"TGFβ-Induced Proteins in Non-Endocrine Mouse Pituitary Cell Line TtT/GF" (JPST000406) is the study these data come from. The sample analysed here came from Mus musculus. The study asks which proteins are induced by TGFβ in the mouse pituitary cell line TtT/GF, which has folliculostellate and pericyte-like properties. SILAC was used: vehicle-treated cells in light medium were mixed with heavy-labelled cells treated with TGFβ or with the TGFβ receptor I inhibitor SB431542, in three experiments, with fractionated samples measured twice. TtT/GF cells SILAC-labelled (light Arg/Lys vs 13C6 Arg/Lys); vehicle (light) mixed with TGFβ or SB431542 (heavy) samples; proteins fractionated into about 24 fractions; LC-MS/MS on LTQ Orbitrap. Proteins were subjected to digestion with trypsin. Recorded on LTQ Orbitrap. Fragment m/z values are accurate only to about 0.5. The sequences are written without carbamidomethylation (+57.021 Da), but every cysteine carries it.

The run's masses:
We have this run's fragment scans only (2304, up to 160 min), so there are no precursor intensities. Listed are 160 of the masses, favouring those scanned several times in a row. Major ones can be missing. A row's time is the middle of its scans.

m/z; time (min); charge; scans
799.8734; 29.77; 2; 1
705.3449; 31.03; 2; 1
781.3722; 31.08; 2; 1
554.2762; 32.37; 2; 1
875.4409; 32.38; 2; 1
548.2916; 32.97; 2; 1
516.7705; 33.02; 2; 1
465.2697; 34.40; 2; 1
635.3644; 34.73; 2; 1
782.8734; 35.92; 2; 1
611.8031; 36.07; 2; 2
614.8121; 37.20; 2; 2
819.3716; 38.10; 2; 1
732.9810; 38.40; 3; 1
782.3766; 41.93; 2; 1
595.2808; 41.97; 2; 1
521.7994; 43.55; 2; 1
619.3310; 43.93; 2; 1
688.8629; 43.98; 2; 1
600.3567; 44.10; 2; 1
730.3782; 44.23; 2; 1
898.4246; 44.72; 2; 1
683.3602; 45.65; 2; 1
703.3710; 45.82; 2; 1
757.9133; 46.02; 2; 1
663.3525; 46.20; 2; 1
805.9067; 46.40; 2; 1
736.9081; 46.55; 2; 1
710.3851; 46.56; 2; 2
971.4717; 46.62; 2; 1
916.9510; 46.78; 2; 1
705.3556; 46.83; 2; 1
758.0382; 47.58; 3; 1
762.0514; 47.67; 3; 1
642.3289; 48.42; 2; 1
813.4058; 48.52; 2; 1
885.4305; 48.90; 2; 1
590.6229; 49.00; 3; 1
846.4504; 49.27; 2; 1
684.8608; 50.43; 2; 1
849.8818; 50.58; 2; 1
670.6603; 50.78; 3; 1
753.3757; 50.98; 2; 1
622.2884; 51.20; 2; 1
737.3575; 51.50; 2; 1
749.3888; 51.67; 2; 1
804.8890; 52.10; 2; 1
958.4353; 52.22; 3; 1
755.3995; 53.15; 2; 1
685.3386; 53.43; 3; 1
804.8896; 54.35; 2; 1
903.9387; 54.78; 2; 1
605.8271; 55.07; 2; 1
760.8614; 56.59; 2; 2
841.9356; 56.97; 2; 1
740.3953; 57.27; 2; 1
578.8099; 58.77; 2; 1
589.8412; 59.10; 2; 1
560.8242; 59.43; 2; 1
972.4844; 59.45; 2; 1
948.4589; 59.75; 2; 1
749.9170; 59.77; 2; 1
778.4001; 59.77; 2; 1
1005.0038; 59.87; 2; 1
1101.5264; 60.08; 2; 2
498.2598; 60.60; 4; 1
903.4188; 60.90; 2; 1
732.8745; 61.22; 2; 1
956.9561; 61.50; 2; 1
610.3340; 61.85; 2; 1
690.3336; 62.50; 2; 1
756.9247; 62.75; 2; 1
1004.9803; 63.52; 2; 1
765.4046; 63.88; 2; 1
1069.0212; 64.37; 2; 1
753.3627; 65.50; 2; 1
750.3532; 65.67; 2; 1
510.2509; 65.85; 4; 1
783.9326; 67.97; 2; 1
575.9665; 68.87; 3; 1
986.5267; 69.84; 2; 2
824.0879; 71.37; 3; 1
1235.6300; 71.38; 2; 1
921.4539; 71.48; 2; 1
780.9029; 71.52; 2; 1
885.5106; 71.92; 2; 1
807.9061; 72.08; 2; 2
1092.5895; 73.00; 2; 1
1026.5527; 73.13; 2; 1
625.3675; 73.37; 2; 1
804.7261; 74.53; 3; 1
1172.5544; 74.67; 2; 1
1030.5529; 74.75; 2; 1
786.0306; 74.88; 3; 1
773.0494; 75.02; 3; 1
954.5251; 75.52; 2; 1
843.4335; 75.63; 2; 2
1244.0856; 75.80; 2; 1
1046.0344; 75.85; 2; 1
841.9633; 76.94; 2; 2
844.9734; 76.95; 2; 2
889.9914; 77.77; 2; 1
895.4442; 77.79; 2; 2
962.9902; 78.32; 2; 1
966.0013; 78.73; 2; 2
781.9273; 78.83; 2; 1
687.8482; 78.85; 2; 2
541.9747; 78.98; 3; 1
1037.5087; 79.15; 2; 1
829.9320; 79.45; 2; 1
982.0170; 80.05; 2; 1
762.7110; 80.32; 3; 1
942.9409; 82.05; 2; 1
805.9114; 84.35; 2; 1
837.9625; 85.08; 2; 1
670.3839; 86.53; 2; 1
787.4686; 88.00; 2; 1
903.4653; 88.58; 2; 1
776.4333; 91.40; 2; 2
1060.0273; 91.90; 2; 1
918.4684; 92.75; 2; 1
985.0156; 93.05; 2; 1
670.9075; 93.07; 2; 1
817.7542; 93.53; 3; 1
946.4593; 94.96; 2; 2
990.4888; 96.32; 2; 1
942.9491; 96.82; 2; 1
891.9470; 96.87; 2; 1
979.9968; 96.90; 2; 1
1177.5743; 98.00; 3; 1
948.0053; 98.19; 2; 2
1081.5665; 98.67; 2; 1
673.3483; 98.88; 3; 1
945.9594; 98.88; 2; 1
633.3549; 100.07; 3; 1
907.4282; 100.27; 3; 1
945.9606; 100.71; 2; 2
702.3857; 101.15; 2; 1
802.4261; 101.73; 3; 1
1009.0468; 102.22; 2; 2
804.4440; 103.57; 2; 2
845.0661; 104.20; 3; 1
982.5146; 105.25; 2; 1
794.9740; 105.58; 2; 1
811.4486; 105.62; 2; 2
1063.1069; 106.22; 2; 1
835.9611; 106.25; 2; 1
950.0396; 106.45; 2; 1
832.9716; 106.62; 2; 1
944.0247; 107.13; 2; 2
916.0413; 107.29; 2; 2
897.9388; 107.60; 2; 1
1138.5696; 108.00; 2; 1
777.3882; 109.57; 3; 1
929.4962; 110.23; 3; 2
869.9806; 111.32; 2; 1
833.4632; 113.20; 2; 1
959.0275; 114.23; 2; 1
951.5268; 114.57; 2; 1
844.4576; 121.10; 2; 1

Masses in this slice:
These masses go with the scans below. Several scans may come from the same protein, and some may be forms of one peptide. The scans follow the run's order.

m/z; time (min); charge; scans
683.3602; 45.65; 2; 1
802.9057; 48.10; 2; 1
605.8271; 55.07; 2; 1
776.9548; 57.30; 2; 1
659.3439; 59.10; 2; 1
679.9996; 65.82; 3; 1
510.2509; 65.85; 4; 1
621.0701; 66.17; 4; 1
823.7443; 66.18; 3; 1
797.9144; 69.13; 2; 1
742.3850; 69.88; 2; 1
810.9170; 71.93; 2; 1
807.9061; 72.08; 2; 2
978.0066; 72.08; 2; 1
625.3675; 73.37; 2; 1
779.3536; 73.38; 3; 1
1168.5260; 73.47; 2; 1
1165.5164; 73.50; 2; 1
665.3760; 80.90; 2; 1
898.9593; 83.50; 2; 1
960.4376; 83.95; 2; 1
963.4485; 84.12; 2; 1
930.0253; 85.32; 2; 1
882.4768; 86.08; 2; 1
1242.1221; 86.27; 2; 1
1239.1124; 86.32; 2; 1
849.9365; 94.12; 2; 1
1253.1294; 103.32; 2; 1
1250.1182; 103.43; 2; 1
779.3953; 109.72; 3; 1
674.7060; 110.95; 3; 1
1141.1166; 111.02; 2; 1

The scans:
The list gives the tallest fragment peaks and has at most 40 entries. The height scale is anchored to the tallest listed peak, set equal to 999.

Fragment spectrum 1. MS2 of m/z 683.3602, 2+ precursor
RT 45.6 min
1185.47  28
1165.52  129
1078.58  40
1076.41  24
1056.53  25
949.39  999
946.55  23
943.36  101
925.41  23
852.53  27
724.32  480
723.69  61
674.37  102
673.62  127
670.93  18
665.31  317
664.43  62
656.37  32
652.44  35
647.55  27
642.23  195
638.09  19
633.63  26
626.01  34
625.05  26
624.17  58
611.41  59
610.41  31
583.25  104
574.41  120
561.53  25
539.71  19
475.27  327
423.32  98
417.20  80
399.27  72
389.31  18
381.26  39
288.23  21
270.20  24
Peaks accounted for:
b(3)-H2O+: 270.20
b(3)+: 288.23
b(4)+: 417.20
y(3)+: 423.32
y(8)++: 475.27
y(10)-H2O++: 574.41
y(10)++: 583.25
b(6)-H2O+: 624.17
b(6)-H2O+ isotope: 625.05
b(6)+: 642.23
y(6)+: 724.32
y(7)+: 852.53
b(9)-H2O+: 925.41
b(9)+: 943.36
y(8)+: 949.39
b(10)+: 1056.53
y(9)+: 1078.58
y(10)+: 1165.52
b(11)+: 1185.47
Call: VTSEPQPGFLER(+6) (confidence 0.99)
Protein: Transmembrane protein 43 (Tmem43, Q9DBS1)

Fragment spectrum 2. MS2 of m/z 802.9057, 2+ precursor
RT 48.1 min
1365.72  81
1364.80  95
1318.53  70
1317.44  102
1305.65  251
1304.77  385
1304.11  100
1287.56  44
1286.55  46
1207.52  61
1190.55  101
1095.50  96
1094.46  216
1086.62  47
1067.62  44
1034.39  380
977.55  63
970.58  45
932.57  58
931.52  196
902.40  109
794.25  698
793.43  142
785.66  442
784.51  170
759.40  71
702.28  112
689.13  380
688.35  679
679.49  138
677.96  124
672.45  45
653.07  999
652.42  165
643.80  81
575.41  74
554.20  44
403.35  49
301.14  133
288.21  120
Peaks accounted for:
b(3)+: 301.14
y(3)+: 403.35
y(5)+: 575.41
y(11)++: 653.07
y(6)-NH3+: 672.45
y(12)-H2O++: 679.49
y(12)++: 688.35
y(7)-H2O+: 784.51
p-H2O++: 794.25
y(8)+: 931.52
y(8)+ isotope: 932.57
y(9)+: 1094.46
y(9)+ isotope: 1095.50
y(10)-NH3+: 1190.55
y(10)+: 1207.52
y(11)-H2O+: 1286.55
y(11)-H2O+ isotope: 1287.56
y(11)+: 1304.77
y(11)+ isotope: 1305.65
Call: NDAPLYEINGDHLK(+6) (confidence 0.99)
Protein: Glypican-4 (Gpc4, P51655)

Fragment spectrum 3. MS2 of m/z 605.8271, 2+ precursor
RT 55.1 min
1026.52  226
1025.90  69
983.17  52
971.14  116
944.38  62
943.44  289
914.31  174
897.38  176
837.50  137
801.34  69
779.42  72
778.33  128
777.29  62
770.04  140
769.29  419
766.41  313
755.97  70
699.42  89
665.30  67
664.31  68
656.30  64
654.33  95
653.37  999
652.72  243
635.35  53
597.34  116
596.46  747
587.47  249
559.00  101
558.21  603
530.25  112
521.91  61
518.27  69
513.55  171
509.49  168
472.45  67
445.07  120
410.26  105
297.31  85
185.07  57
Peaks accounted for:
b(2)+: 185.07
y(3)+: 297.31
y(4)+: 410.26
b(4)+: 445.07
a(5)+: 530.25
b(5)+: 558.21
y(6)+: 596.46
y(6)+ isotope: 597.34
y(7)-H2O+: 635.35
y(7)+: 653.37
y(8)+: 766.41
b(8)+: 801.34
y(9)+: 897.38
b(9)+: 914.31
a(10)+: 943.44
y(10)+: 1026.52
Call: AIEMLGGELGSK(+6) (confidence 0.99)
Protein: Fumarate hydratase, mitochondrial (Fh, P97807)

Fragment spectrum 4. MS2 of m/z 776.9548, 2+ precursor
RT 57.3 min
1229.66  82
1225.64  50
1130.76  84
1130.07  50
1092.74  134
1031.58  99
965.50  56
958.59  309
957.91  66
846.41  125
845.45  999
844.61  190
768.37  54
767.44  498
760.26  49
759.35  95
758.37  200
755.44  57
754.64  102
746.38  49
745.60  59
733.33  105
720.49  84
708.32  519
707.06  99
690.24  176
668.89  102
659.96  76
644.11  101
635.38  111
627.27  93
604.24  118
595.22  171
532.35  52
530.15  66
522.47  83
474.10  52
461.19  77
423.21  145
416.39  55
Peaks accounted for:
y(4)+: 423.21
b(4)+: 461.19
y(5)+: 522.47
b(5)+: 595.22
y(6)+: 635.38
b(12)++: 644.11
y(12)-H2O++: 659.96
y(12)++: 668.89
b(6)-H2O+: 690.24
b(6)+: 708.32
y(13)++: 733.33
y(8)+: 845.45
y(8)+ isotope: 846.41
y(9)+: 958.59
b(9)+: 1031.58
y(10)+: 1092.74
b(11)+: 1229.66
Call: SEEDK(+6)IPLLVVGNK(+6) (confidence 0.99)
Protein: Ras-related protein Ral-B (Ralb, Q9JIW9)

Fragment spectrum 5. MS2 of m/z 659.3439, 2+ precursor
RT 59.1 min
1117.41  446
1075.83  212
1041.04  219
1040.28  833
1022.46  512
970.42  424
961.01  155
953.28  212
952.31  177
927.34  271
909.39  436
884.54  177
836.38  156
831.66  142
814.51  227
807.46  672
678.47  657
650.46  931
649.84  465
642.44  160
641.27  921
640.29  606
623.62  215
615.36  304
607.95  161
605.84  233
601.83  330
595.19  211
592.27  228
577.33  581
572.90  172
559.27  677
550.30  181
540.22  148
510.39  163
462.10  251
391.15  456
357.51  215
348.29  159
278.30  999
Peaks accounted for:
y(2)+: 278.30
b(3)+: 348.29
y(3)+: 391.15
y(9)-H2O++: 550.30
y(9)++: 559.27
y(5)+: 577.33
b(5)+: 640.29
p-H2O++: 650.46
y(6)+: 678.47
y(7)+: 807.46
b(8)-H2O+: 909.39
b(8)+: 927.34
y(8)+: 970.42
b(9)-H2O+: 1022.46
b(9)+: 1040.28
y(9)+: 1117.41
Call: LSFYETGEIPR(+6) (confidence 0.99)
Protein: Nucleolar protein 56 (Nop56, Q9D6Z1)

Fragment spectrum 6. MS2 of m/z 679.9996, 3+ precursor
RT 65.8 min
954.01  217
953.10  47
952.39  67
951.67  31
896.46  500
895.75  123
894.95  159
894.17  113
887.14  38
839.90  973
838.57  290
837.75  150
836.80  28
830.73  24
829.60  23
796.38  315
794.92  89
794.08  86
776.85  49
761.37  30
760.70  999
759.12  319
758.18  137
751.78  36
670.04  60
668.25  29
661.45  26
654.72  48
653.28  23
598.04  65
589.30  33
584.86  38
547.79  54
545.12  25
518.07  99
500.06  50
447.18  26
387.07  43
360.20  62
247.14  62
Peaks accounted for:
b(2)+: 247.14
b(3)+: 360.20
b(4)+: 447.18
b(5)+: 518.07
y(9)++: 547.79
y(4)+: 589.30
y(13)++: 760.70
y(14)++: 796.38
b(8)+: 829.60
y(15)++: 839.90
b(16)++: 887.14
y(16)++: 896.46
y(17)++: 954.01
Call: MDISAPDVDVHGPDWHLK(+6) (confidence 0.99)
Protein: AHNAK nucleoprotein (Ahnak, E9Q616)

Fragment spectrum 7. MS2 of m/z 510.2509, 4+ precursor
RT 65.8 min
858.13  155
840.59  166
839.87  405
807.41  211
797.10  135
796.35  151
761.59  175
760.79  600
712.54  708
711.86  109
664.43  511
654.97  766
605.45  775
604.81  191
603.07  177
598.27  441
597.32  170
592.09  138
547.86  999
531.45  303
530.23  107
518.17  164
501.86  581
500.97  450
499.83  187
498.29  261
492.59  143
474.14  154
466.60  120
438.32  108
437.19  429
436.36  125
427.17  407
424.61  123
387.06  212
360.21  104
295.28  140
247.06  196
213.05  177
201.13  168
Same neutral mass as scan 6, at another charge and at about the same time. Shared peaks include scan 6's b(2)+, b(3)+, b(5)+, y(9)++, y(13)++, y(14)++ and y(15)++.
Peaks accounted for:
b(2)+: 247.06
y(4)++: 295.28
b(3)+: 360.21
y(11)+++: 437.19
y(8)++: 498.29
b(5)+: 518.17
y(14)+++: 531.45
y(9)++: 547.86
y(16)+++: 598.27
y(10)++: 605.45
y(11)++: 654.97
y(12)++: 712.54
y(13)++: 760.79
y(14)++: 796.35
y(15)++: 839.87
Call: MDISAPDVDVHGPDWHLK(+6) (confidence 0.99)
Protein: AHNAK nucleoprotein (Ahnak, E9Q616)

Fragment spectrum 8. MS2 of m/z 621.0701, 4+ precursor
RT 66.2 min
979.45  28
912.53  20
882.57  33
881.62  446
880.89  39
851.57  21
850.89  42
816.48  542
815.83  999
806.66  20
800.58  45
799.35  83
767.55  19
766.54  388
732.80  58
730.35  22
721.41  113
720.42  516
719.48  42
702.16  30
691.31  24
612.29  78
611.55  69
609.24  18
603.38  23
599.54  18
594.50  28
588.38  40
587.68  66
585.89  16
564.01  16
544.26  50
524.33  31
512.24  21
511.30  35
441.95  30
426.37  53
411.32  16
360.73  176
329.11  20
Peaks accounted for:
y(6)++: 360.73
y(7)++: 426.37
y(4)+: 524.33
y(6)+: 720.42
y(6)+ isotope: 721.41
b(12)++: 766.54
b(13)++: 815.83
y(7)+: 851.57
b(14)++: 881.62
b(16)++: 979.45
Call: VWAHYEER(+6)PVEEVMPVLEEK(+6) (confidence 0.90)
Protein: Staphylococcal nuclease domain-containing protein 1 (Snd1, Q78PY7)

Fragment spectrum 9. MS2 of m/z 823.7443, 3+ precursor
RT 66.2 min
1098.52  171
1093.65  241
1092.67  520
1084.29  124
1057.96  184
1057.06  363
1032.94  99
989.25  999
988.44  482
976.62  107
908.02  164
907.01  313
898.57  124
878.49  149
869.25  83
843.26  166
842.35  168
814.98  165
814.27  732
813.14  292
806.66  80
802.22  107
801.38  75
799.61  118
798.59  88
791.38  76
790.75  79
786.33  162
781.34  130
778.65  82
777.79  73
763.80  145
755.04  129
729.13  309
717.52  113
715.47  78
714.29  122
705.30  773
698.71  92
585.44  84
Peaks accounted for:
b(11)++: 698.71
y(17)+++: 705.30
y(6)+: 714.29
y(18)+++: 729.13
b(12)++: 763.80
y(13)++: 777.79
b(6)+: 786.33
y(19)+++: 790.75
b(13)++: 813.14
y(14)++: 842.35
b(14)++: 878.49
y(15)++: 907.01
b(16)++: 976.62
y(16)++: 988.44
b(17)++: 1032.94
y(17)++: 1057.06
y(18)++: 1092.67
Call: VWAHYEERPVEEVMPVLEEK (confidence 0.99)
Protein: Staphylococcal nuclease domain-containing protein 1 (Snd1, Q78PY7)

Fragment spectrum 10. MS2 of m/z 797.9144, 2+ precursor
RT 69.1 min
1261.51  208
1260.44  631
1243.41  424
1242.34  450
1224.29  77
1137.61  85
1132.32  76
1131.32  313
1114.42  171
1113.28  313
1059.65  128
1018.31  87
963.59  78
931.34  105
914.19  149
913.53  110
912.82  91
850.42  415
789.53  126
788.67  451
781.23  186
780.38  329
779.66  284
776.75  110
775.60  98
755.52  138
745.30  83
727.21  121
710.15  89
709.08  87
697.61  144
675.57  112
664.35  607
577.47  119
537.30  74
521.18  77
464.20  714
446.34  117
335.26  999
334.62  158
Peaks accounted for:
y(3)+: 335.26
y(4)-H2O+: 446.34
y(4)+: 464.20
y(5)+: 577.47
y(6)+: 664.35
b(7)-H2O+: 727.21
b(7)+: 745.30
p-H2O++: 788.67
y(7)+: 850.42
b(8)-H2O+: 913.53
b(8)+: 931.34
y(8)+: 963.59
b(9)+: 1018.31
b(10)+: 1131.32
b(10)+ isotope: 1132.32
y(10)+: 1137.61
b(11)+: 1260.44
b(11)+ isotope: 1261.51
Call: INTESSLWSLEPGR(+6) (confidence 0.99)
Protein: NudC domain-containing protein 3 (Nudcd3, Q8R1N4)

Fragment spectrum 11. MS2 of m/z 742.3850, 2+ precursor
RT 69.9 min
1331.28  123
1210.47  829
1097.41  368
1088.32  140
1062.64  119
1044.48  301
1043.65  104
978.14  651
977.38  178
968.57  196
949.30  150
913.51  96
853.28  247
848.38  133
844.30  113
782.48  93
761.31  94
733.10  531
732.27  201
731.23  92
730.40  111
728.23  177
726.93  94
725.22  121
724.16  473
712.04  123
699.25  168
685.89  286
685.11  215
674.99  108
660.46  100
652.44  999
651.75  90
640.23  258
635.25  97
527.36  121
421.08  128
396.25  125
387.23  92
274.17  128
Peaks accounted for:
b(2)+: 274.17
b(3)+: 387.23
y(4)+: 396.25
y(5)+: 527.36
y(6)+: 640.23
y(12)++: 685.89
b(6)-NH3+: 728.23
p-H2O++: 733.10
b(7)+: 844.30
y(8)+: 853.28
y(9)+: 968.57
b(9)+: 1088.32
y(10)+: 1097.41
y(11)+: 1210.47
b(12)+: 1331.28
Call: ICLEDNVLMSGVK(+6) (confidence 0.99)
Protein: Protein FAM3C (Fam3c, Q91VU0)

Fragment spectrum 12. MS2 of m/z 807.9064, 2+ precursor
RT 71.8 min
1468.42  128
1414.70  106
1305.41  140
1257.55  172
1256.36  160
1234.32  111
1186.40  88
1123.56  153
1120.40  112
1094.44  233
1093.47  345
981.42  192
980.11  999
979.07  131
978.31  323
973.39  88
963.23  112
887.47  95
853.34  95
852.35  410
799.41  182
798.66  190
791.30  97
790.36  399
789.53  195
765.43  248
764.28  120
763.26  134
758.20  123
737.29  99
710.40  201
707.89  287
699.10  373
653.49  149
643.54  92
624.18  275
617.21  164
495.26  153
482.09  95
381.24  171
Peaks accounted for:
y(3)+: 381.24
y(4)+: 495.26
b(6)-H2O+: 617.21
y(5)+: 624.18
y(12)++: 707.89
y(6)+: 737.29
y(13)++: 758.20
b(7)+: 763.26
p-H2O++: 798.66
y(7)+: 852.35
y(7)+ isotope: 853.34
b(9)-H2O+: 973.39
y(8)+: 980.11
y(9)+: 1093.47
y(9)+ isotope: 1094.44
b(10)+: 1120.40
b(11)+: 1234.32
y(10)+: 1256.36
b(12)+: 1305.41
y(12)+: 1414.70
b(13)+: 1468.42
Call: VTSAYLQDIENAYK (confidence 0.99)
Protein: NADH dehydrogenase [ubiquinone] 1 alpha subcomplex subunit 10, mitochondrial (Ndufa10, Q99LC3)

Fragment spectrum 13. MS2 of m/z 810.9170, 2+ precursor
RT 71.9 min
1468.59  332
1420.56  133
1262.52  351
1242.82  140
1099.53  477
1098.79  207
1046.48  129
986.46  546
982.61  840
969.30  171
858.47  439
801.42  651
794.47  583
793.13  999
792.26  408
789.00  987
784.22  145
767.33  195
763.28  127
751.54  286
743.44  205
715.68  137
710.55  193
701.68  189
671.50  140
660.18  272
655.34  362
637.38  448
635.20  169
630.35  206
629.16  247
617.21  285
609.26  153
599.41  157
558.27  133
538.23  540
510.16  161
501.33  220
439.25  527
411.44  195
Compared with scan 12, the neutral mass is about 6.02 Da heavier. Recurring here: scan 12's b(7)+ and b(13)+. Moved by the same mass: that scan's y(4)+ to 501.33, y(5)+ to 630.35, y(6)+ to 743.44, y(7)+ to 858.47, y(8)+ to 986.46.
Peaks accounted for:
y(4)+: 501.33
b(6)-H2O+: 617.21
y(5)+: 630.35
b(6)+: 635.20
y(6)+: 743.44
b(7)+: 763.28
p-H2O++: 801.42
y(7)+: 858.47
y(8)+: 986.46
y(9)+: 1099.53
y(10)+: 1262.52
b(13)+: 1468.59
Call: VTSAYLQDIENAYK(+6) (confidence 0.99)
Protein: NADH dehydrogenase [ubiquinone] 1 alpha subcomplex subunit 10, mitochondrial (Ndufa10, Q99LC3)

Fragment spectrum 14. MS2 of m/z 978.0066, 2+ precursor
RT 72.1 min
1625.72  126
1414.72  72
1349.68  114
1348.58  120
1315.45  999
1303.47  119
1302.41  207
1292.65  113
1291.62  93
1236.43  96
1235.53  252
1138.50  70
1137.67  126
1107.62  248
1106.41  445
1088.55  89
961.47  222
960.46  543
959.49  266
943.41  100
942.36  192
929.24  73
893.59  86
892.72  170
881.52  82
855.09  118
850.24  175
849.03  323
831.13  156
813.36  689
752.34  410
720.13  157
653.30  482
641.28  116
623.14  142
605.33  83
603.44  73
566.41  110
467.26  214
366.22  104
Peaks accounted for:
y(4)+: 366.22
y(5)+: 467.26
y(6)+: 566.41
y(7)+: 653.30
b(6)+: 720.13
y(8)+: 752.34
b(7)-H2O+: 831.13
b(7)+: 849.03
y(16)++: 855.09
y(9)+: 881.52
b(8)-H2O+: 959.49
b(8)-NH3+: 960.46
b(8)-NH3+ isotope: 961.47
y(11)-H2O+: 1088.55
y(11)+: 1106.41
y(12)+: 1235.53
y(12)+ isotope: 1236.43
b(11)+: 1302.41
b(11)+ isotope: 1303.47
y(13)+: 1348.58
y(13)+ isotope: 1349.68
Call: FVSCLLEQPEVSVTGAGR(+6) (confidence 0.99)
Protein: Rab3 GTPase-activating protein catalytic subunit (Rab3gap1, Q80UJ7)

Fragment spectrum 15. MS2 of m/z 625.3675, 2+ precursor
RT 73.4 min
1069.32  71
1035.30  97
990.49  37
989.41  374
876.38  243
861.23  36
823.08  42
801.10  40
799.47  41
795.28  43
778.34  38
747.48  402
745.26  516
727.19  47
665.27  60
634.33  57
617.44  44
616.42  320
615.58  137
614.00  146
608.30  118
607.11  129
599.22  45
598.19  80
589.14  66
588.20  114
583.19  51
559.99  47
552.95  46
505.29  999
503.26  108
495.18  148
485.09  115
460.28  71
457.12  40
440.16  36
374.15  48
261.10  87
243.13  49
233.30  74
Peaks accounted for:
a(2)+: 233.30
b(2)-H2O+: 243.13
b(2)+: 261.10
b(3)+: 374.15
b(4)-H2O+: 485.09
y(8)++: 495.18
b(4)+: 503.26
y(4)+: 505.29
b(5)-H2O+: 598.19
y(5)+: 634.33
b(6)+: 745.26
y(6)+: 747.48
y(7)+: 876.38
y(8)+: 989.41
y(8)+ isotope: 990.49
Call: LFLELEPQVR(+6) (confidence 0.99)
Protein: COP9 signalosome complex subunit 1 (Gps1, Q99LD4)

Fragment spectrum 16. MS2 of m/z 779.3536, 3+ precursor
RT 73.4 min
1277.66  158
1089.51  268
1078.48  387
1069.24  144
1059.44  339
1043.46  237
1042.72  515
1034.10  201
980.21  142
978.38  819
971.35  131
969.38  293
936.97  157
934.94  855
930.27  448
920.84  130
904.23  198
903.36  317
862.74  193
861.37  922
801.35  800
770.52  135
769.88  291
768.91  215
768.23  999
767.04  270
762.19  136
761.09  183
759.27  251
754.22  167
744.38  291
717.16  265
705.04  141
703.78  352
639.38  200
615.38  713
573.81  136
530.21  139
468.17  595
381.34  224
Peaks accounted for:
y(3)+: 381.34
y(4)+: 468.17
y(9)++: 530.21
b(10)++: 573.81
y(5)+: 615.38
b(11)++: 639.38
b(12)++: 703.78
y(13)++: 717.16
y(6)+: 744.38
b(13)-H2O++: 759.27
y(14)++: 767.04
b(13)++: 768.23
y(7)+: 801.35
b(15)++: 861.37
b(7)+: 903.36
b(7)+ isotope: 904.23
y(8)+: 930.27
b(16)++: 934.94
b(17)-H2O++: 969.38
b(17)++: 978.38
b(18)-H2O++: 1034.10
b(18)++: 1042.72
y(9)+: 1059.44
b(19)++: 1078.48
b(9)+: 1089.51
b(11)+: 1277.66
Call: AFVHWYVGEGMEEGEFSEAR(+6) (confidence 0.99)
Protein: Tubulin alpha-1A chain (Tuba1a, P68369) (or a close relative)

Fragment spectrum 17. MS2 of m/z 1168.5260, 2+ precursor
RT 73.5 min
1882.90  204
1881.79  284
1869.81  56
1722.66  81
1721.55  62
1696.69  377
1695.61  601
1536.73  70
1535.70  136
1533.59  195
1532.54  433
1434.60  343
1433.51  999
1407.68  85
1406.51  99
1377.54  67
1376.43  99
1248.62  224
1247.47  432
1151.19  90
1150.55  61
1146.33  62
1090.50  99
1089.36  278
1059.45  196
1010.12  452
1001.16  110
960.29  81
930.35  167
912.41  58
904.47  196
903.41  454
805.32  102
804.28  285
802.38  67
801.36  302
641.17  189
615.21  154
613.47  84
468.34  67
Same neutral mass as scan 16, at another charge and at about the same time. Shared peaks include scan 16's b(7)+, b(9)+, y(4)+, y(5)+, y(7)+, y(8)+ and y(9)+.
Peaks accounted for:
y(4)+: 468.34
y(5)+: 615.21
b(5)+: 641.17
y(7)+: 801.36
y(7)+ isotope: 802.38
b(6)+: 804.28
b(6)+ isotope: 805.32
b(7)+: 903.41
b(7)+ isotope: 904.47
y(8)-H2O+: 912.41
y(8)+: 930.35
b(8)+: 960.29
y(17)++: 1010.12
y(9)+: 1059.45
b(9)+: 1089.36
b(9)+ isotope: 1090.50
b(10)+: 1146.33
y(11)+: 1247.47
y(11)+ isotope: 1248.62
y(12)+: 1376.43
y(12)+ isotope: 1377.54
b(12)+: 1406.51
b(12)+ isotope: 1407.68
y(13)+: 1433.51
y(13)+ isotope: 1434.60
y(14)+: 1532.54
y(14)+ isotope: 1533.59
b(13)+: 1535.70
b(13)+ isotope: 1536.73
y(15)+: 1695.61
y(15)+ isotope: 1696.69
b(15)+: 1721.55
b(15)+ isotope: 1722.66
y(16)+: 1881.79
y(16)+ isotope: 1882.90
Call: AFVHWYVGEGMEEGEFSEAR(+6) (confidence 0.99)
Protein: Tubulin alpha-1A chain (Tuba1a, P68369) (or a close relative)

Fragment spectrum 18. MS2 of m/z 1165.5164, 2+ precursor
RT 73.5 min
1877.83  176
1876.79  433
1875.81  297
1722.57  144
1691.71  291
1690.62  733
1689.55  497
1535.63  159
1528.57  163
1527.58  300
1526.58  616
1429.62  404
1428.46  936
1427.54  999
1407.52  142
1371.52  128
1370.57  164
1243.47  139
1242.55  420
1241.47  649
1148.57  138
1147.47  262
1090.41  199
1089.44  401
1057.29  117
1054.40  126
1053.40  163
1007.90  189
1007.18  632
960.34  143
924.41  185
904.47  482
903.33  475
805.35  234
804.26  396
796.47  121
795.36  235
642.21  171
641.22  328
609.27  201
Relative to scan 17, the neutral mass is about 6.02 Da lighter. The peaks in common include scan 17's b(5)+, b(6)+, b(7)+, b(8)+, b(9)+ and b(13)+. Moved by the same mass: scan 17's y(5)+ to 609.27, y(7)+ to 795.36, y(8)+ to 924.41, y(9)+ to 1053.40, y(11)+ to 1241.47.
Peaks accounted for:
y(5)+: 609.27
b(5)+: 641.22
b(5)+ isotope: 642.21
y(7)+: 795.36
y(7)+ isotope: 796.47
b(6)+: 804.26
b(6)+ isotope: 805.35
b(7)+: 903.33
y(8)+: 924.41
b(8)+: 960.34
y(17)++: 1007.18
y(9)+: 1053.40
y(9)+ isotope: 1054.40
b(9)+: 1089.44
b(9)+ isotope: 1090.41
y(11)+: 1241.47
y(11)+ isotope: 1242.55
y(12)+: 1370.57
y(12)+ isotope: 1371.52
y(13)+: 1427.54
y(13)+ isotope: 1428.46
y(14)+: 1526.58
y(14)+ isotope: 1527.58
b(13)+: 1535.63
y(15)+: 1689.55
y(16)+: 1875.81
Call: AFVHWYVGEGMEEGEFSEAR (confidence 0.99)
Protein: Tubulin alpha-1A chain (Tuba1a, P68369) (or a close relative)

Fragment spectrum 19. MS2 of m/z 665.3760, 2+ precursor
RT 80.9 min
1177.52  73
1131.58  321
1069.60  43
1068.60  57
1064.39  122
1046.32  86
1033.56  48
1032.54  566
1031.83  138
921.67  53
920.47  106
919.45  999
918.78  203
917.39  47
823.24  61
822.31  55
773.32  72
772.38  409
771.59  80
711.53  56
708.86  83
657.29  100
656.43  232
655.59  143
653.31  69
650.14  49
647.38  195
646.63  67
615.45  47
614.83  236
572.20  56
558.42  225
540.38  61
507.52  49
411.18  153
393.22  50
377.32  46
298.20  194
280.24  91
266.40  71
Peaks accounted for:
y(2)+: 266.40
b(3)-H2O+: 280.24
b(3)+: 298.20
y(3)-H2O+: 377.32
b(4)-H2O+: 393.22
b(4)+: 411.18
y(4)+ or b(5)+: 558.42
y(10)++: 614.83
p-H2O++: 656.43
y(6)+: 772.38
y(6)+ isotope: 773.32
b(8)-H2O+: 917.39
y(7)+: 919.45
y(7)+ isotope: 920.47
y(8)+: 1032.54
y(8)+ isotope: 1033.56
b(9)-H2O+: 1046.32
b(9)+: 1064.39
y(9)+: 1131.58
b(10)+: 1177.52
Call: TPVLFDVYEIK(+6) (confidence 0.99)
Protein: Annexin A11 (Anxa11, P97384)

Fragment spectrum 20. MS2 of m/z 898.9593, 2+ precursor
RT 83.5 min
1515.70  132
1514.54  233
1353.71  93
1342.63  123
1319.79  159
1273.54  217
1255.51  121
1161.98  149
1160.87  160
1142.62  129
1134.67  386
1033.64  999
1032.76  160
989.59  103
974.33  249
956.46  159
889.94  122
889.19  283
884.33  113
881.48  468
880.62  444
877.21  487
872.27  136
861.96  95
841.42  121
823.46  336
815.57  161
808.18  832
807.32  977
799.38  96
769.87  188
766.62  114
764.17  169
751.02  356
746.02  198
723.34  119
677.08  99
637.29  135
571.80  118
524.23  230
Peaks accounted for:
y(4)+: 524.23
y(5)+: 637.29
b(6)+: 764.17
y(6)+: 823.46
b(8)-H2O+: 956.46
b(8)+: 974.33
y(8)+: 1033.64
y(9)+: 1134.67
b(9)-H2O+: 1142.62
b(10)-H2O+: 1255.51
b(10)+: 1273.54
Call: FWEEATPIWITNQR(+6) (confidence 0.90)
Protein: Ectonucleotide pyrophosphatase/phosphodiesterase family member 5 (Enpp5, Q9EQG7)

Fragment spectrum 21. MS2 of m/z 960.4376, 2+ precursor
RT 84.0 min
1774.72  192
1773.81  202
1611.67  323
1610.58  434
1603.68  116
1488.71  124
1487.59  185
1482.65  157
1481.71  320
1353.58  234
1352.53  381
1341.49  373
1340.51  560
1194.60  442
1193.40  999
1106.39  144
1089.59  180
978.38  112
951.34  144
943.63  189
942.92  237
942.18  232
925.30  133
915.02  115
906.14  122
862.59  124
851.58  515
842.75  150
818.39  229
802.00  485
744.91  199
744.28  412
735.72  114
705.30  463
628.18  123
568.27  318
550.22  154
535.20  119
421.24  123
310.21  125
Peaks accounted for:
y(2)+: 310.21
y(3)-H2O+: 421.24
y(4)-H2O+: 550.22
y(4)+: 568.27
y(5)+: 705.30
y(11)++: 744.28
y(12)++: 802.00
y(6)+: 818.39
y(13)++: 851.58
b(8)-NH3+ or y(14)++: 925.30
b(8)+: 942.18
p-H2O++: 951.34
y(7)+: 978.38
y(8)+: 1106.39
y(9)+: 1193.40
y(9)+ isotope: 1194.60
y(10)+: 1340.51
y(10)+ isotope: 1341.49
b(11)+: 1352.53
b(11)+ isotope: 1353.58
b(12)+: 1481.71
b(12)+ isotope: 1482.65
y(11)+: 1487.59
y(11)+ isotope: 1488.71
b(13)+: 1610.58
b(13)+ isotope: 1611.67
b(14)+: 1773.81
b(14)+ isotope: 1774.72
Call: AFVDFFSQCLHEEYK (confidence 0.99)
Protein: Very-long-chain 3-oxoacyl-CoA reductase (Hsd17b12, O70503)

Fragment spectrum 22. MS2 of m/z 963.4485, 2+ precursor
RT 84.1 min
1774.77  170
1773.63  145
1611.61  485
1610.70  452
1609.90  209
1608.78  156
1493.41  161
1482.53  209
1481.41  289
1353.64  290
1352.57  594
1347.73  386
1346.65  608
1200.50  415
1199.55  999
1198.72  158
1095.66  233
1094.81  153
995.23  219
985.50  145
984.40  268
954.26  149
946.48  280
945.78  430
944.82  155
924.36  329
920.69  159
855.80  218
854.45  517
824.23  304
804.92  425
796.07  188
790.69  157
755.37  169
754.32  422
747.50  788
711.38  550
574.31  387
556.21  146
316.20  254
Relative to scan 21, this peptide measures about 6.02 Da heavier. The peaks in common include that scan's b(11)+, b(13)+ and b(14)+. Shifted by that mass: that scan's y(2)+ to 316.20, y(4)+ to 574.31, y(5)+ to 711.38, y(6)+ to 824.23, y(7)+ to 984.40.
Peaks accounted for:
y(2)+: 316.20
y(4)-H2O+: 556.21
y(4)+: 574.31
y(5)+: 711.38
y(11)++: 747.50
y(12)-H2O++: 796.07
y(12)++: 804.92
y(6)+: 824.23
y(13)++: 854.45
b(8)-H2O+: 924.36
p-H2O++: 954.26
y(7)+: 984.40
y(7)+ isotope: 985.50
y(9)+: 1199.55
y(9)+ isotope: 1200.50
y(10)+: 1346.65
y(10)+ isotope: 1347.73
b(11)+: 1352.57
b(11)+ isotope: 1353.64
y(12)+: 1608.78
b(13)+: 1610.70
b(13)+ isotope: 1611.61
b(14)+: 1773.63
b(14)+ isotope: 1774.77
Call: AFVDFFSQCLHEEYK(+6) (confidence 0.99)
Protein: Very-long-chain 3-oxoacyl-CoA reductase (Hsd17b12, O70503)

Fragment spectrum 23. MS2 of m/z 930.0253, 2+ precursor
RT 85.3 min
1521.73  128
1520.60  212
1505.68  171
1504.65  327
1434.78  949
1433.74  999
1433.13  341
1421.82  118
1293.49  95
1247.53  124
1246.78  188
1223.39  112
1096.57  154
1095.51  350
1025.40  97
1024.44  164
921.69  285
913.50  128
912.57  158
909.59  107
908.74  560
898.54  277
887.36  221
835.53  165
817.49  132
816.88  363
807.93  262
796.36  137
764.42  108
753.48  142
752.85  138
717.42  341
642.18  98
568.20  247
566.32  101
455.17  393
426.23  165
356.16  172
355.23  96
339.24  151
Peaks accounted for:
y(2)+: 339.24
b(3)+: 355.23
b(4)+: 426.23
y(4)+: 566.32
y(12)++: 717.42
y(13)++: 752.85
b(7)+: 764.42
y(6)+: 796.36
y(14)-H2O++: 807.93
y(14)++: 816.88
b(8)-H2O+: 817.49
b(8)+: 835.53
y(8)+: 1024.44
y(8)+ isotope: 1025.40
y(9)+: 1095.51
y(9)+ isotope: 1096.57
y(10)+: 1223.39
b(12)+: 1293.49
b(13)+: 1421.82
y(12)+: 1433.74
y(12)+ isotope: 1434.78
y(13)+: 1504.65
y(13)+ isotope: 1505.68
b(14)+: 1520.60
b(14)+ isotope: 1521.73
Call: LLQAPLQADLTEQVWK(+6) (confidence 0.99)
Protein: Scavenger receptor class A member 5 (Scara5, Q8K299)

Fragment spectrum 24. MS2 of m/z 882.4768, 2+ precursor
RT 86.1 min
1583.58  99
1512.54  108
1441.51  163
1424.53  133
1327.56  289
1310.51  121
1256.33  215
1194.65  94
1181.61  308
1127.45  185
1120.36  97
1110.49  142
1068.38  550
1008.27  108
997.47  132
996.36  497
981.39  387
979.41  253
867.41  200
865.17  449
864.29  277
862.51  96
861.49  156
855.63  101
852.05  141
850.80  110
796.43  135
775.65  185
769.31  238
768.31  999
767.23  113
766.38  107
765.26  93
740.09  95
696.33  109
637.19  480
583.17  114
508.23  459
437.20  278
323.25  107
Peaks accounted for:
y(3)+: 323.25
y(4)+ or b(4)-NH3+: 437.20
y(5)+: 508.23
b(5)+: 583.17
y(6)+: 637.19
b(6)+: 696.33
b(7)-H2O+: 765.26
b(7)-NH3+: 766.38
y(7)+: 768.31
y(7)+ isotope: 769.31
y(8)+: 867.41
b(9)-NH3+: 979.41
y(9)+: 981.39
b(9)+: 996.36
b(9)+ isotope: 997.47
y(10)+: 1068.38
b(10)-NH3+: 1110.49
b(10)+: 1127.45
y(11)+: 1181.61
b(11)+: 1256.33
y(12)+: 1310.51
b(12)+: 1327.56
y(13)+: 1424.53
b(13)+: 1441.51
b(14)+: 1512.54
b(15)+: 1583.58
Call: LIINELSNVMEANAAR(+6) (confidence 0.99)
Protein: Importin-9 (Ipo9, Q91YE6)

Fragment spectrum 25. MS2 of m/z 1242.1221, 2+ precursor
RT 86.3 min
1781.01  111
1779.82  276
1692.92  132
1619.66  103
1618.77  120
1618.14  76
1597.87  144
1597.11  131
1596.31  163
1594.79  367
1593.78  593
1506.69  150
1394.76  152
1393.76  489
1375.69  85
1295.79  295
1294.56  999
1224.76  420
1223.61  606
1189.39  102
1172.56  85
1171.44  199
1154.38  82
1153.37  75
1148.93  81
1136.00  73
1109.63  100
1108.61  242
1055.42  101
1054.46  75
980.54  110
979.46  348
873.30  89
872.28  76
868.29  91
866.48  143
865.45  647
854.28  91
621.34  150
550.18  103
Peaks accounted for:
y(5)+: 550.18
y(6)+: 621.34
y(8)+: 865.45
y(8)+ isotope: 866.48
b(10)-H2O+: 872.28
b(10)-NH3+: 873.30
y(9)+: 979.46
y(9)+ isotope: 980.54
y(21)-H2O++: 1054.46
y(10)+: 1108.61
y(10)+ isotope: 1109.63
y(23)++: 1148.93
b(13)-H2O+: 1171.44
b(13)+: 1189.39
y(11)+: 1223.61
y(11)+ isotope: 1224.76
y(12)+: 1294.56
b(15)+: 1375.69
y(13)+: 1393.76
y(13)+ isotope: 1394.76
y(14)+: 1506.69
y(15)+: 1593.78
y(15)+ isotope: 1594.79
b(17)+: 1618.77
b(17)+ isotope: 1619.66
y(16)+: 1692.92
y(17)+: 1779.82
y(17)+ isotope: 1781.01
Call: VSNGAGSMSVSLVADENPFAQGALR(+6) (confidence 0.99)
Protein: Gelsolin (Gsn, P13020)

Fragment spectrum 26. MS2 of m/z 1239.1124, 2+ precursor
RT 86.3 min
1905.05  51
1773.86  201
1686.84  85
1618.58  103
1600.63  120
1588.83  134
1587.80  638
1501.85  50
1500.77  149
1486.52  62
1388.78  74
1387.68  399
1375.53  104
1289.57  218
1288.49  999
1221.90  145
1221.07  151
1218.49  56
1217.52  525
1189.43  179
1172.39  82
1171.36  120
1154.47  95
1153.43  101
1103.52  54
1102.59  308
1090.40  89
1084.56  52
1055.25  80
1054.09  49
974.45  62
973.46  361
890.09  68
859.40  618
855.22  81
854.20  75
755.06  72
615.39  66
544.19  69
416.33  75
Against scan 25, the neutral mass is about 6.02 Da lighter. The peaks in common include that scan's b(13)+, b(15)+ and b(17)+. Moved by the same mass: that scan's y(5)+ to 544.19, y(6)+ to 615.39, y(8)+ to 859.40, y(9)+ to 973.46, y(10)+ to 1102.59.
Peaks accounted for:
y(4)+: 416.33
y(5)+: 544.19
y(6)+: 615.39
y(8)+: 859.40
y(9)+: 973.46
y(9)+ isotope: 974.45
y(10)-H2O+: 1084.56
b(12)+: 1090.40
y(10)+: 1102.59
y(10)+ isotope: 1103.52
b(13)+: 1189.43
y(11)+: 1217.52
y(11)+ isotope: 1218.49
y(12)+: 1288.49
y(12)+ isotope: 1289.57
b(15)+: 1375.53
y(13)+: 1387.68
y(13)+ isotope: 1388.78
b(16)-H2O+: 1486.52
y(14)+: 1500.77
y(14)+ isotope: 1501.85
y(15)+: 1587.80
y(15)+ isotope: 1588.83
b(17)-H2O+: 1600.63
b(17)+: 1618.58
y(16)+: 1686.84
y(17)+: 1773.86
y(18)+: 1905.05
Call: VSNGAGSMSVSLVADENPFAQGALR (confidence 0.99)
Protein: Gelsolin (Gsn, P13020)

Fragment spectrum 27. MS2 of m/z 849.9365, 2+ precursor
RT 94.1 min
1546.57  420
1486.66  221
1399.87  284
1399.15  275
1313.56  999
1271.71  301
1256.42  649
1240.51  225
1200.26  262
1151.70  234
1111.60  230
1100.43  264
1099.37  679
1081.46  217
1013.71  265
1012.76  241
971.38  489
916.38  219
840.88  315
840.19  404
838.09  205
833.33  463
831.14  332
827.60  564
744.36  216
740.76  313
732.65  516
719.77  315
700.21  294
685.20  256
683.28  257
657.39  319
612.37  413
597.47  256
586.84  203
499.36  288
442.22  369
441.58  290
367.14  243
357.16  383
Peaks accounted for:
b(3)+: 357.16
y(4)+: 499.36
y(5)+: 612.37
a(6)+ or y(12)++: 700.21
y(6)+: 740.76
p-H2O++: 840.88
y(8)+: 971.38
b(11)+: 1271.71
y(12)+ or b(12)+: 1399.87
b(13)+: 1546.57
Call: WLGLEEACQLAQFK(+6) (confidence 0.99)
Protein: Bis(5'-nucleosyl)-tetraphosphatase [asymmetrical] (Nudt2, P56380)

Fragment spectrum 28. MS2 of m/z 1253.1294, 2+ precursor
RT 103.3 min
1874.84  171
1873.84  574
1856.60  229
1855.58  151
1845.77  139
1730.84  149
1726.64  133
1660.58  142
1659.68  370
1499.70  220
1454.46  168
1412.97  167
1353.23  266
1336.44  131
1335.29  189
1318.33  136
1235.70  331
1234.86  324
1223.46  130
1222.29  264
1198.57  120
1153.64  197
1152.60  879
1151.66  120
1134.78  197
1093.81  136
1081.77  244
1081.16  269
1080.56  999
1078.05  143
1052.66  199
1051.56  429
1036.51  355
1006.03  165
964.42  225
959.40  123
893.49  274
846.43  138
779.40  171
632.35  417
Peaks accounted for:
y(6)+: 632.35
y(7)+: 779.40
b(8)+: 846.43
y(8)+: 893.49
y(9)+: 964.42
y(19)++: 1036.51
y(10)+: 1051.56
y(10)+ isotope: 1052.66
y(20)++: 1093.81
y(11)+: 1152.60
y(11)+ isotope: 1153.64
b(11)-H2O+: 1222.29
b(12)+: 1353.23
y(13)+: 1412.97
b(13)+: 1454.46
y(14)+: 1499.70
y(15)+: 1659.68
y(15)+ isotope: 1660.58
b(16)+: 1726.64
y(16)+: 1730.84
y(17)+: 1845.77
b(17)-H2O+: 1855.58
b(17)-NH3+: 1856.60
b(17)+: 1873.84
b(17)+ isotope: 1874.84
Call: AFTNPEDACSFITSANFPALVVK(+6) (confidence 0.99)
Protein: Trifunctional purine biosynthetic protein adenosine-3 (Gart, Q64737)

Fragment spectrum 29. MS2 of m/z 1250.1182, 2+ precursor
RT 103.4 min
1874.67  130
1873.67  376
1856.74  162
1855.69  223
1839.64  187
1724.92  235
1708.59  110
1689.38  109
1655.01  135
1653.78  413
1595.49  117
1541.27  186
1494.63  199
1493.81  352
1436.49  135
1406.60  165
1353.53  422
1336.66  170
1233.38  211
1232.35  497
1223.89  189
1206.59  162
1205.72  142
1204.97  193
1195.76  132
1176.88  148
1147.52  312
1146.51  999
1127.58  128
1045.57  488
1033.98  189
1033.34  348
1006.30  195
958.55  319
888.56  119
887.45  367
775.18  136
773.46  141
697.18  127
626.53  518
Compared with scan 28, the neutral mass is about 6.02 Da lighter. Recurring here: that scan's b(12)+ and b(17)+. Moved by the same mass: scan 28's y(6)+ to 626.53, y(7)+ to 773.46, y(8)+ to 887.45, y(9)+ to 958.55, y(10)+ to 1045.57.
Peaks accounted for:
y(6)+: 626.53
y(7)+: 773.46
b(7)+: 775.18
y(8)+: 887.45
y(8)+ isotope: 888.56
y(9)+: 958.55
b(9)+: 1006.30
y(19)++: 1033.34
y(10)+: 1045.57
y(11)+: 1146.51
y(11)+ isotope: 1147.52
b(12)+: 1353.53
y(13)+: 1406.60
b(13)-H2O+: 1436.49
y(14)+: 1493.81
y(14)+ isotope: 1494.63
b(15)-NH3+: 1595.49
y(15)+: 1653.78
b(16)-H2O+: 1708.59
y(16)+: 1724.92
y(17)+: 1839.64
b(17)-H2O+: 1855.69
b(17)+: 1873.67
b(17)+ isotope: 1874.67
Call: AFTNPEDACSFITSANFPALVVK (confidence 0.99)
Protein: Trifunctional purine biosynthetic protein adenosine-3 (Gart, Q64737)

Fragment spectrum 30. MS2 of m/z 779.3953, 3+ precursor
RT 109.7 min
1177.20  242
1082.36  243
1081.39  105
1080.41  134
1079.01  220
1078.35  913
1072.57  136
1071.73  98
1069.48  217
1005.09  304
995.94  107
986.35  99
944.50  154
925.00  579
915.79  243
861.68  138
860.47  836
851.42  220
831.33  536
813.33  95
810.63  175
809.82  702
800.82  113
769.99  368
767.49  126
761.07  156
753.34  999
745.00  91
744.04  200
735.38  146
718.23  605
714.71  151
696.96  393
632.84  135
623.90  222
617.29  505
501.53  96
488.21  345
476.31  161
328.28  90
Peaks accounted for:
y(2)+: 328.28
y(3)+: 488.21
y(4)+: 617.29
b(12)-H2O++: 623.90
b(12)++: 632.84
b(13)++: 696.96
y(5)+: 718.23
b(14)++: 753.34
b(15)++: 809.82
y(6)-H2O+: 813.33
y(6)+: 831.33
b(16)-H2O++: 851.42
b(16)++: 860.47
b(17)++: 925.00
y(7)+: 944.50
b(18)-H2O++: 995.94
b(18)++: 1005.09
b(19)-H2O++: 1069.48
y(8)+: 1072.57
b(19)++: 1078.35
Call: DPSQVEHLASSLQLITECFR(+6) (confidence 0.90)
Protein: Ataxin-10 (Atxn10, P28658)

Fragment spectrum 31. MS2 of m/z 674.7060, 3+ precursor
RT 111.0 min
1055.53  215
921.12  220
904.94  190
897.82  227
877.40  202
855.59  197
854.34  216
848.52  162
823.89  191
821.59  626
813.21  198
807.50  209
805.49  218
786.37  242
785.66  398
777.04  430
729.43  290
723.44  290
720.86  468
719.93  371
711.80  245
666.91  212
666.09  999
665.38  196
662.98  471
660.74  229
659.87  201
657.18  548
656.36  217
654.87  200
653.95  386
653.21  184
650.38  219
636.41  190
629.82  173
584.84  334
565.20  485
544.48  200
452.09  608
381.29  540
Peaks accounted for:
y(3)+: 381.29
y(4)+: 452.09
y(5)+: 565.20
b(11)++: 584.84
y(6)+: 636.41
b(12)++: 650.38
a(7)+: 656.36
y(7)+: 723.44
b(14)++: 729.43
b(15)-H2O++: 777.04
b(15)++: 785.66
y(15)++: 805.49
b(16)++: 821.59
y(8)+: 854.34
b(10)+: 1055.53
Call: VLTVTAVQENLMSALAEAR(+6) (confidence 0.90)
Protein: Trifunctional purine biosynthetic protein adenosine-3 (Gart, Q64737)

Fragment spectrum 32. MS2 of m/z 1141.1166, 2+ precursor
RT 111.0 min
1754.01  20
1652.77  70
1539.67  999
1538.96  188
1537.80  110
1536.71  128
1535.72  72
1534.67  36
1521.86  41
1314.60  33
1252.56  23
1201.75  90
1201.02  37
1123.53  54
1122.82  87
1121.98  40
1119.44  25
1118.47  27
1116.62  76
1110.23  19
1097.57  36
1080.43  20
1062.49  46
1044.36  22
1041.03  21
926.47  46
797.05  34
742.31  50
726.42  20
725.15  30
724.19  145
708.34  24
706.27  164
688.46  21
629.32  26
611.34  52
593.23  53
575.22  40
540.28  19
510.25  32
Peaks accounted for:
b(5)-H2O+: 510.25
y(5)-H2O+: 593.23
b(6)+: 629.32
b(7)+: 742.31
y(7)+: 926.47
y(18)++: 1041.03
b(10)-H2O+: 1062.49
y(19)++: 1097.57
y(10)+: 1201.75
y(11)+: 1314.60
y(13)+: 1539.67
Call: SLLLTTIPQIGSMEWSETLR(+6) (confidence 0.99)
Protein: S-methyl-5'-thioadenosine phosphorylase (Mtap, Q9CQ65)

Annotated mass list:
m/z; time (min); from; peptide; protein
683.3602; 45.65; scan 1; VTSEPQPGFLER(+6); Tmem43
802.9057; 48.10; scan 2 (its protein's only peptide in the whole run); NDAPLYEINGDHLK(+6); Gpc4 (rests on one peptide)
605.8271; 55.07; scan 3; AIEMLGGELGSK(+6); Fh
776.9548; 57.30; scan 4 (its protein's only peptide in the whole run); SEEDK(+6)IPLLVVGNK(+6); Ralb (rests on one peptide)
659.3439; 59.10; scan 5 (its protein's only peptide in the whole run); LSFYETGEIPR(+6); Nop56 (rests on one peptide)
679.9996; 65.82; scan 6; MDISAPDVDVHGPDWHLK(+6); Ahnak
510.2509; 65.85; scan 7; MDISAPDVDVHGPDWHLK(+6); Ahnak
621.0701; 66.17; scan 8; VWAHYEER(+6)PVEEVMPVLEEK(+6); Snd1
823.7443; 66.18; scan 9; VWAHYEERPVEEVMPVLEEK; Snd1
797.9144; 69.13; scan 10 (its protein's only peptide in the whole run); INTESSLWSLEPGR(+6); Nudcd3 (rests on one peptide)
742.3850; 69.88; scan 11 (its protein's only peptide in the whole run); ICLEDNVLMSGVK(+6); Fam3c (rests on one peptide)
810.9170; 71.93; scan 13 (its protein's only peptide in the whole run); VTSAYLQDIENAYK(+6); Ndufa10 (rests on one peptide)
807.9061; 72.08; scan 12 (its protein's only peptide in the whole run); VTSAYLQDIENAYK; Ndufa10 (rests on one peptide)
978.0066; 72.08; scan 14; FVSCLLEQPEVSVTGAGR(+6); Rab3gap1
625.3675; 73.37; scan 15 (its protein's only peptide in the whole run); LFLELEPQVR(+6); Gps1 (rests on one peptide)
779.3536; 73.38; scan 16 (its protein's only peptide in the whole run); AFVHWYVGEGMEEGEFSEAR(+6); Tuba1a (or a close relative) (rests on one peptide)
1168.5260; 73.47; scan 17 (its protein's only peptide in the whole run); AFVHWYVGEGMEEGEFSEAR(+6); Tuba1a (or a close relative) (rests on one peptide)
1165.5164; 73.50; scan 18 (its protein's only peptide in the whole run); AFVHWYVGEGMEEGEFSEAR; Tuba1a (or a close relative) (rests on one peptide)
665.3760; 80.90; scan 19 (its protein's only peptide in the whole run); TPVLFDVYEIK(+6); Anxa11 (rests on one peptide)
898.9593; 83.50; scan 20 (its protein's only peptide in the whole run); FWEEATPIWITNQR(+6); Enpp5 (rests on one peptide)
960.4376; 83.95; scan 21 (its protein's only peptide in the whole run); AFVDFFSQCLHEEYK; Hsd17b12 (rests on one peptide)
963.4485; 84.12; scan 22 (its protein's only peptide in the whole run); AFVDFFSQCLHEEYK(+6); Hsd17b12 (rests on one peptide)
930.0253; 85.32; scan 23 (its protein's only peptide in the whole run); LLQAPLQADLTEQVWK(+6); Scara5 (rests on one peptide)
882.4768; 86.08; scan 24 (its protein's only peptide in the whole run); LIINELSNVMEANAAR(+6); Ipo9 (rests on one peptide)
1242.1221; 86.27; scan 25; VSNGAGSMSVSLVADENPFAQGALR(+6); Gsn
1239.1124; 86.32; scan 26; VSNGAGSMSVSLVADENPFAQGALR; Gsn
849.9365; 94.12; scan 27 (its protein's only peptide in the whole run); WLGLEEACQLAQFK(+6); Nudt2 (rests on one peptide)
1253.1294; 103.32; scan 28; AFTNPEDACSFITSANFPALVVK(+6); Gart
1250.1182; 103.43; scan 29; AFTNPEDACSFITSANFPALVVK; Gart
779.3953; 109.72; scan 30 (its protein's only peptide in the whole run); DPSQVEHLASSLQLITECFR(+6); Atxn10 (rests on one peptide)
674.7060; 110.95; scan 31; VLTVTAVQENLMSALAEAR(+6); Gart
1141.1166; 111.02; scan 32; SLLLTTIPQIGSMEWSETLR(+6); Mtap

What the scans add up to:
- Scans 28, 29 and 31: 2 peptides of Trifunctional purine biosynthetic protein adenosine-3 (Gart, Q64737). These scans cover residues 126-148 and 386-404 of its 1010 residues.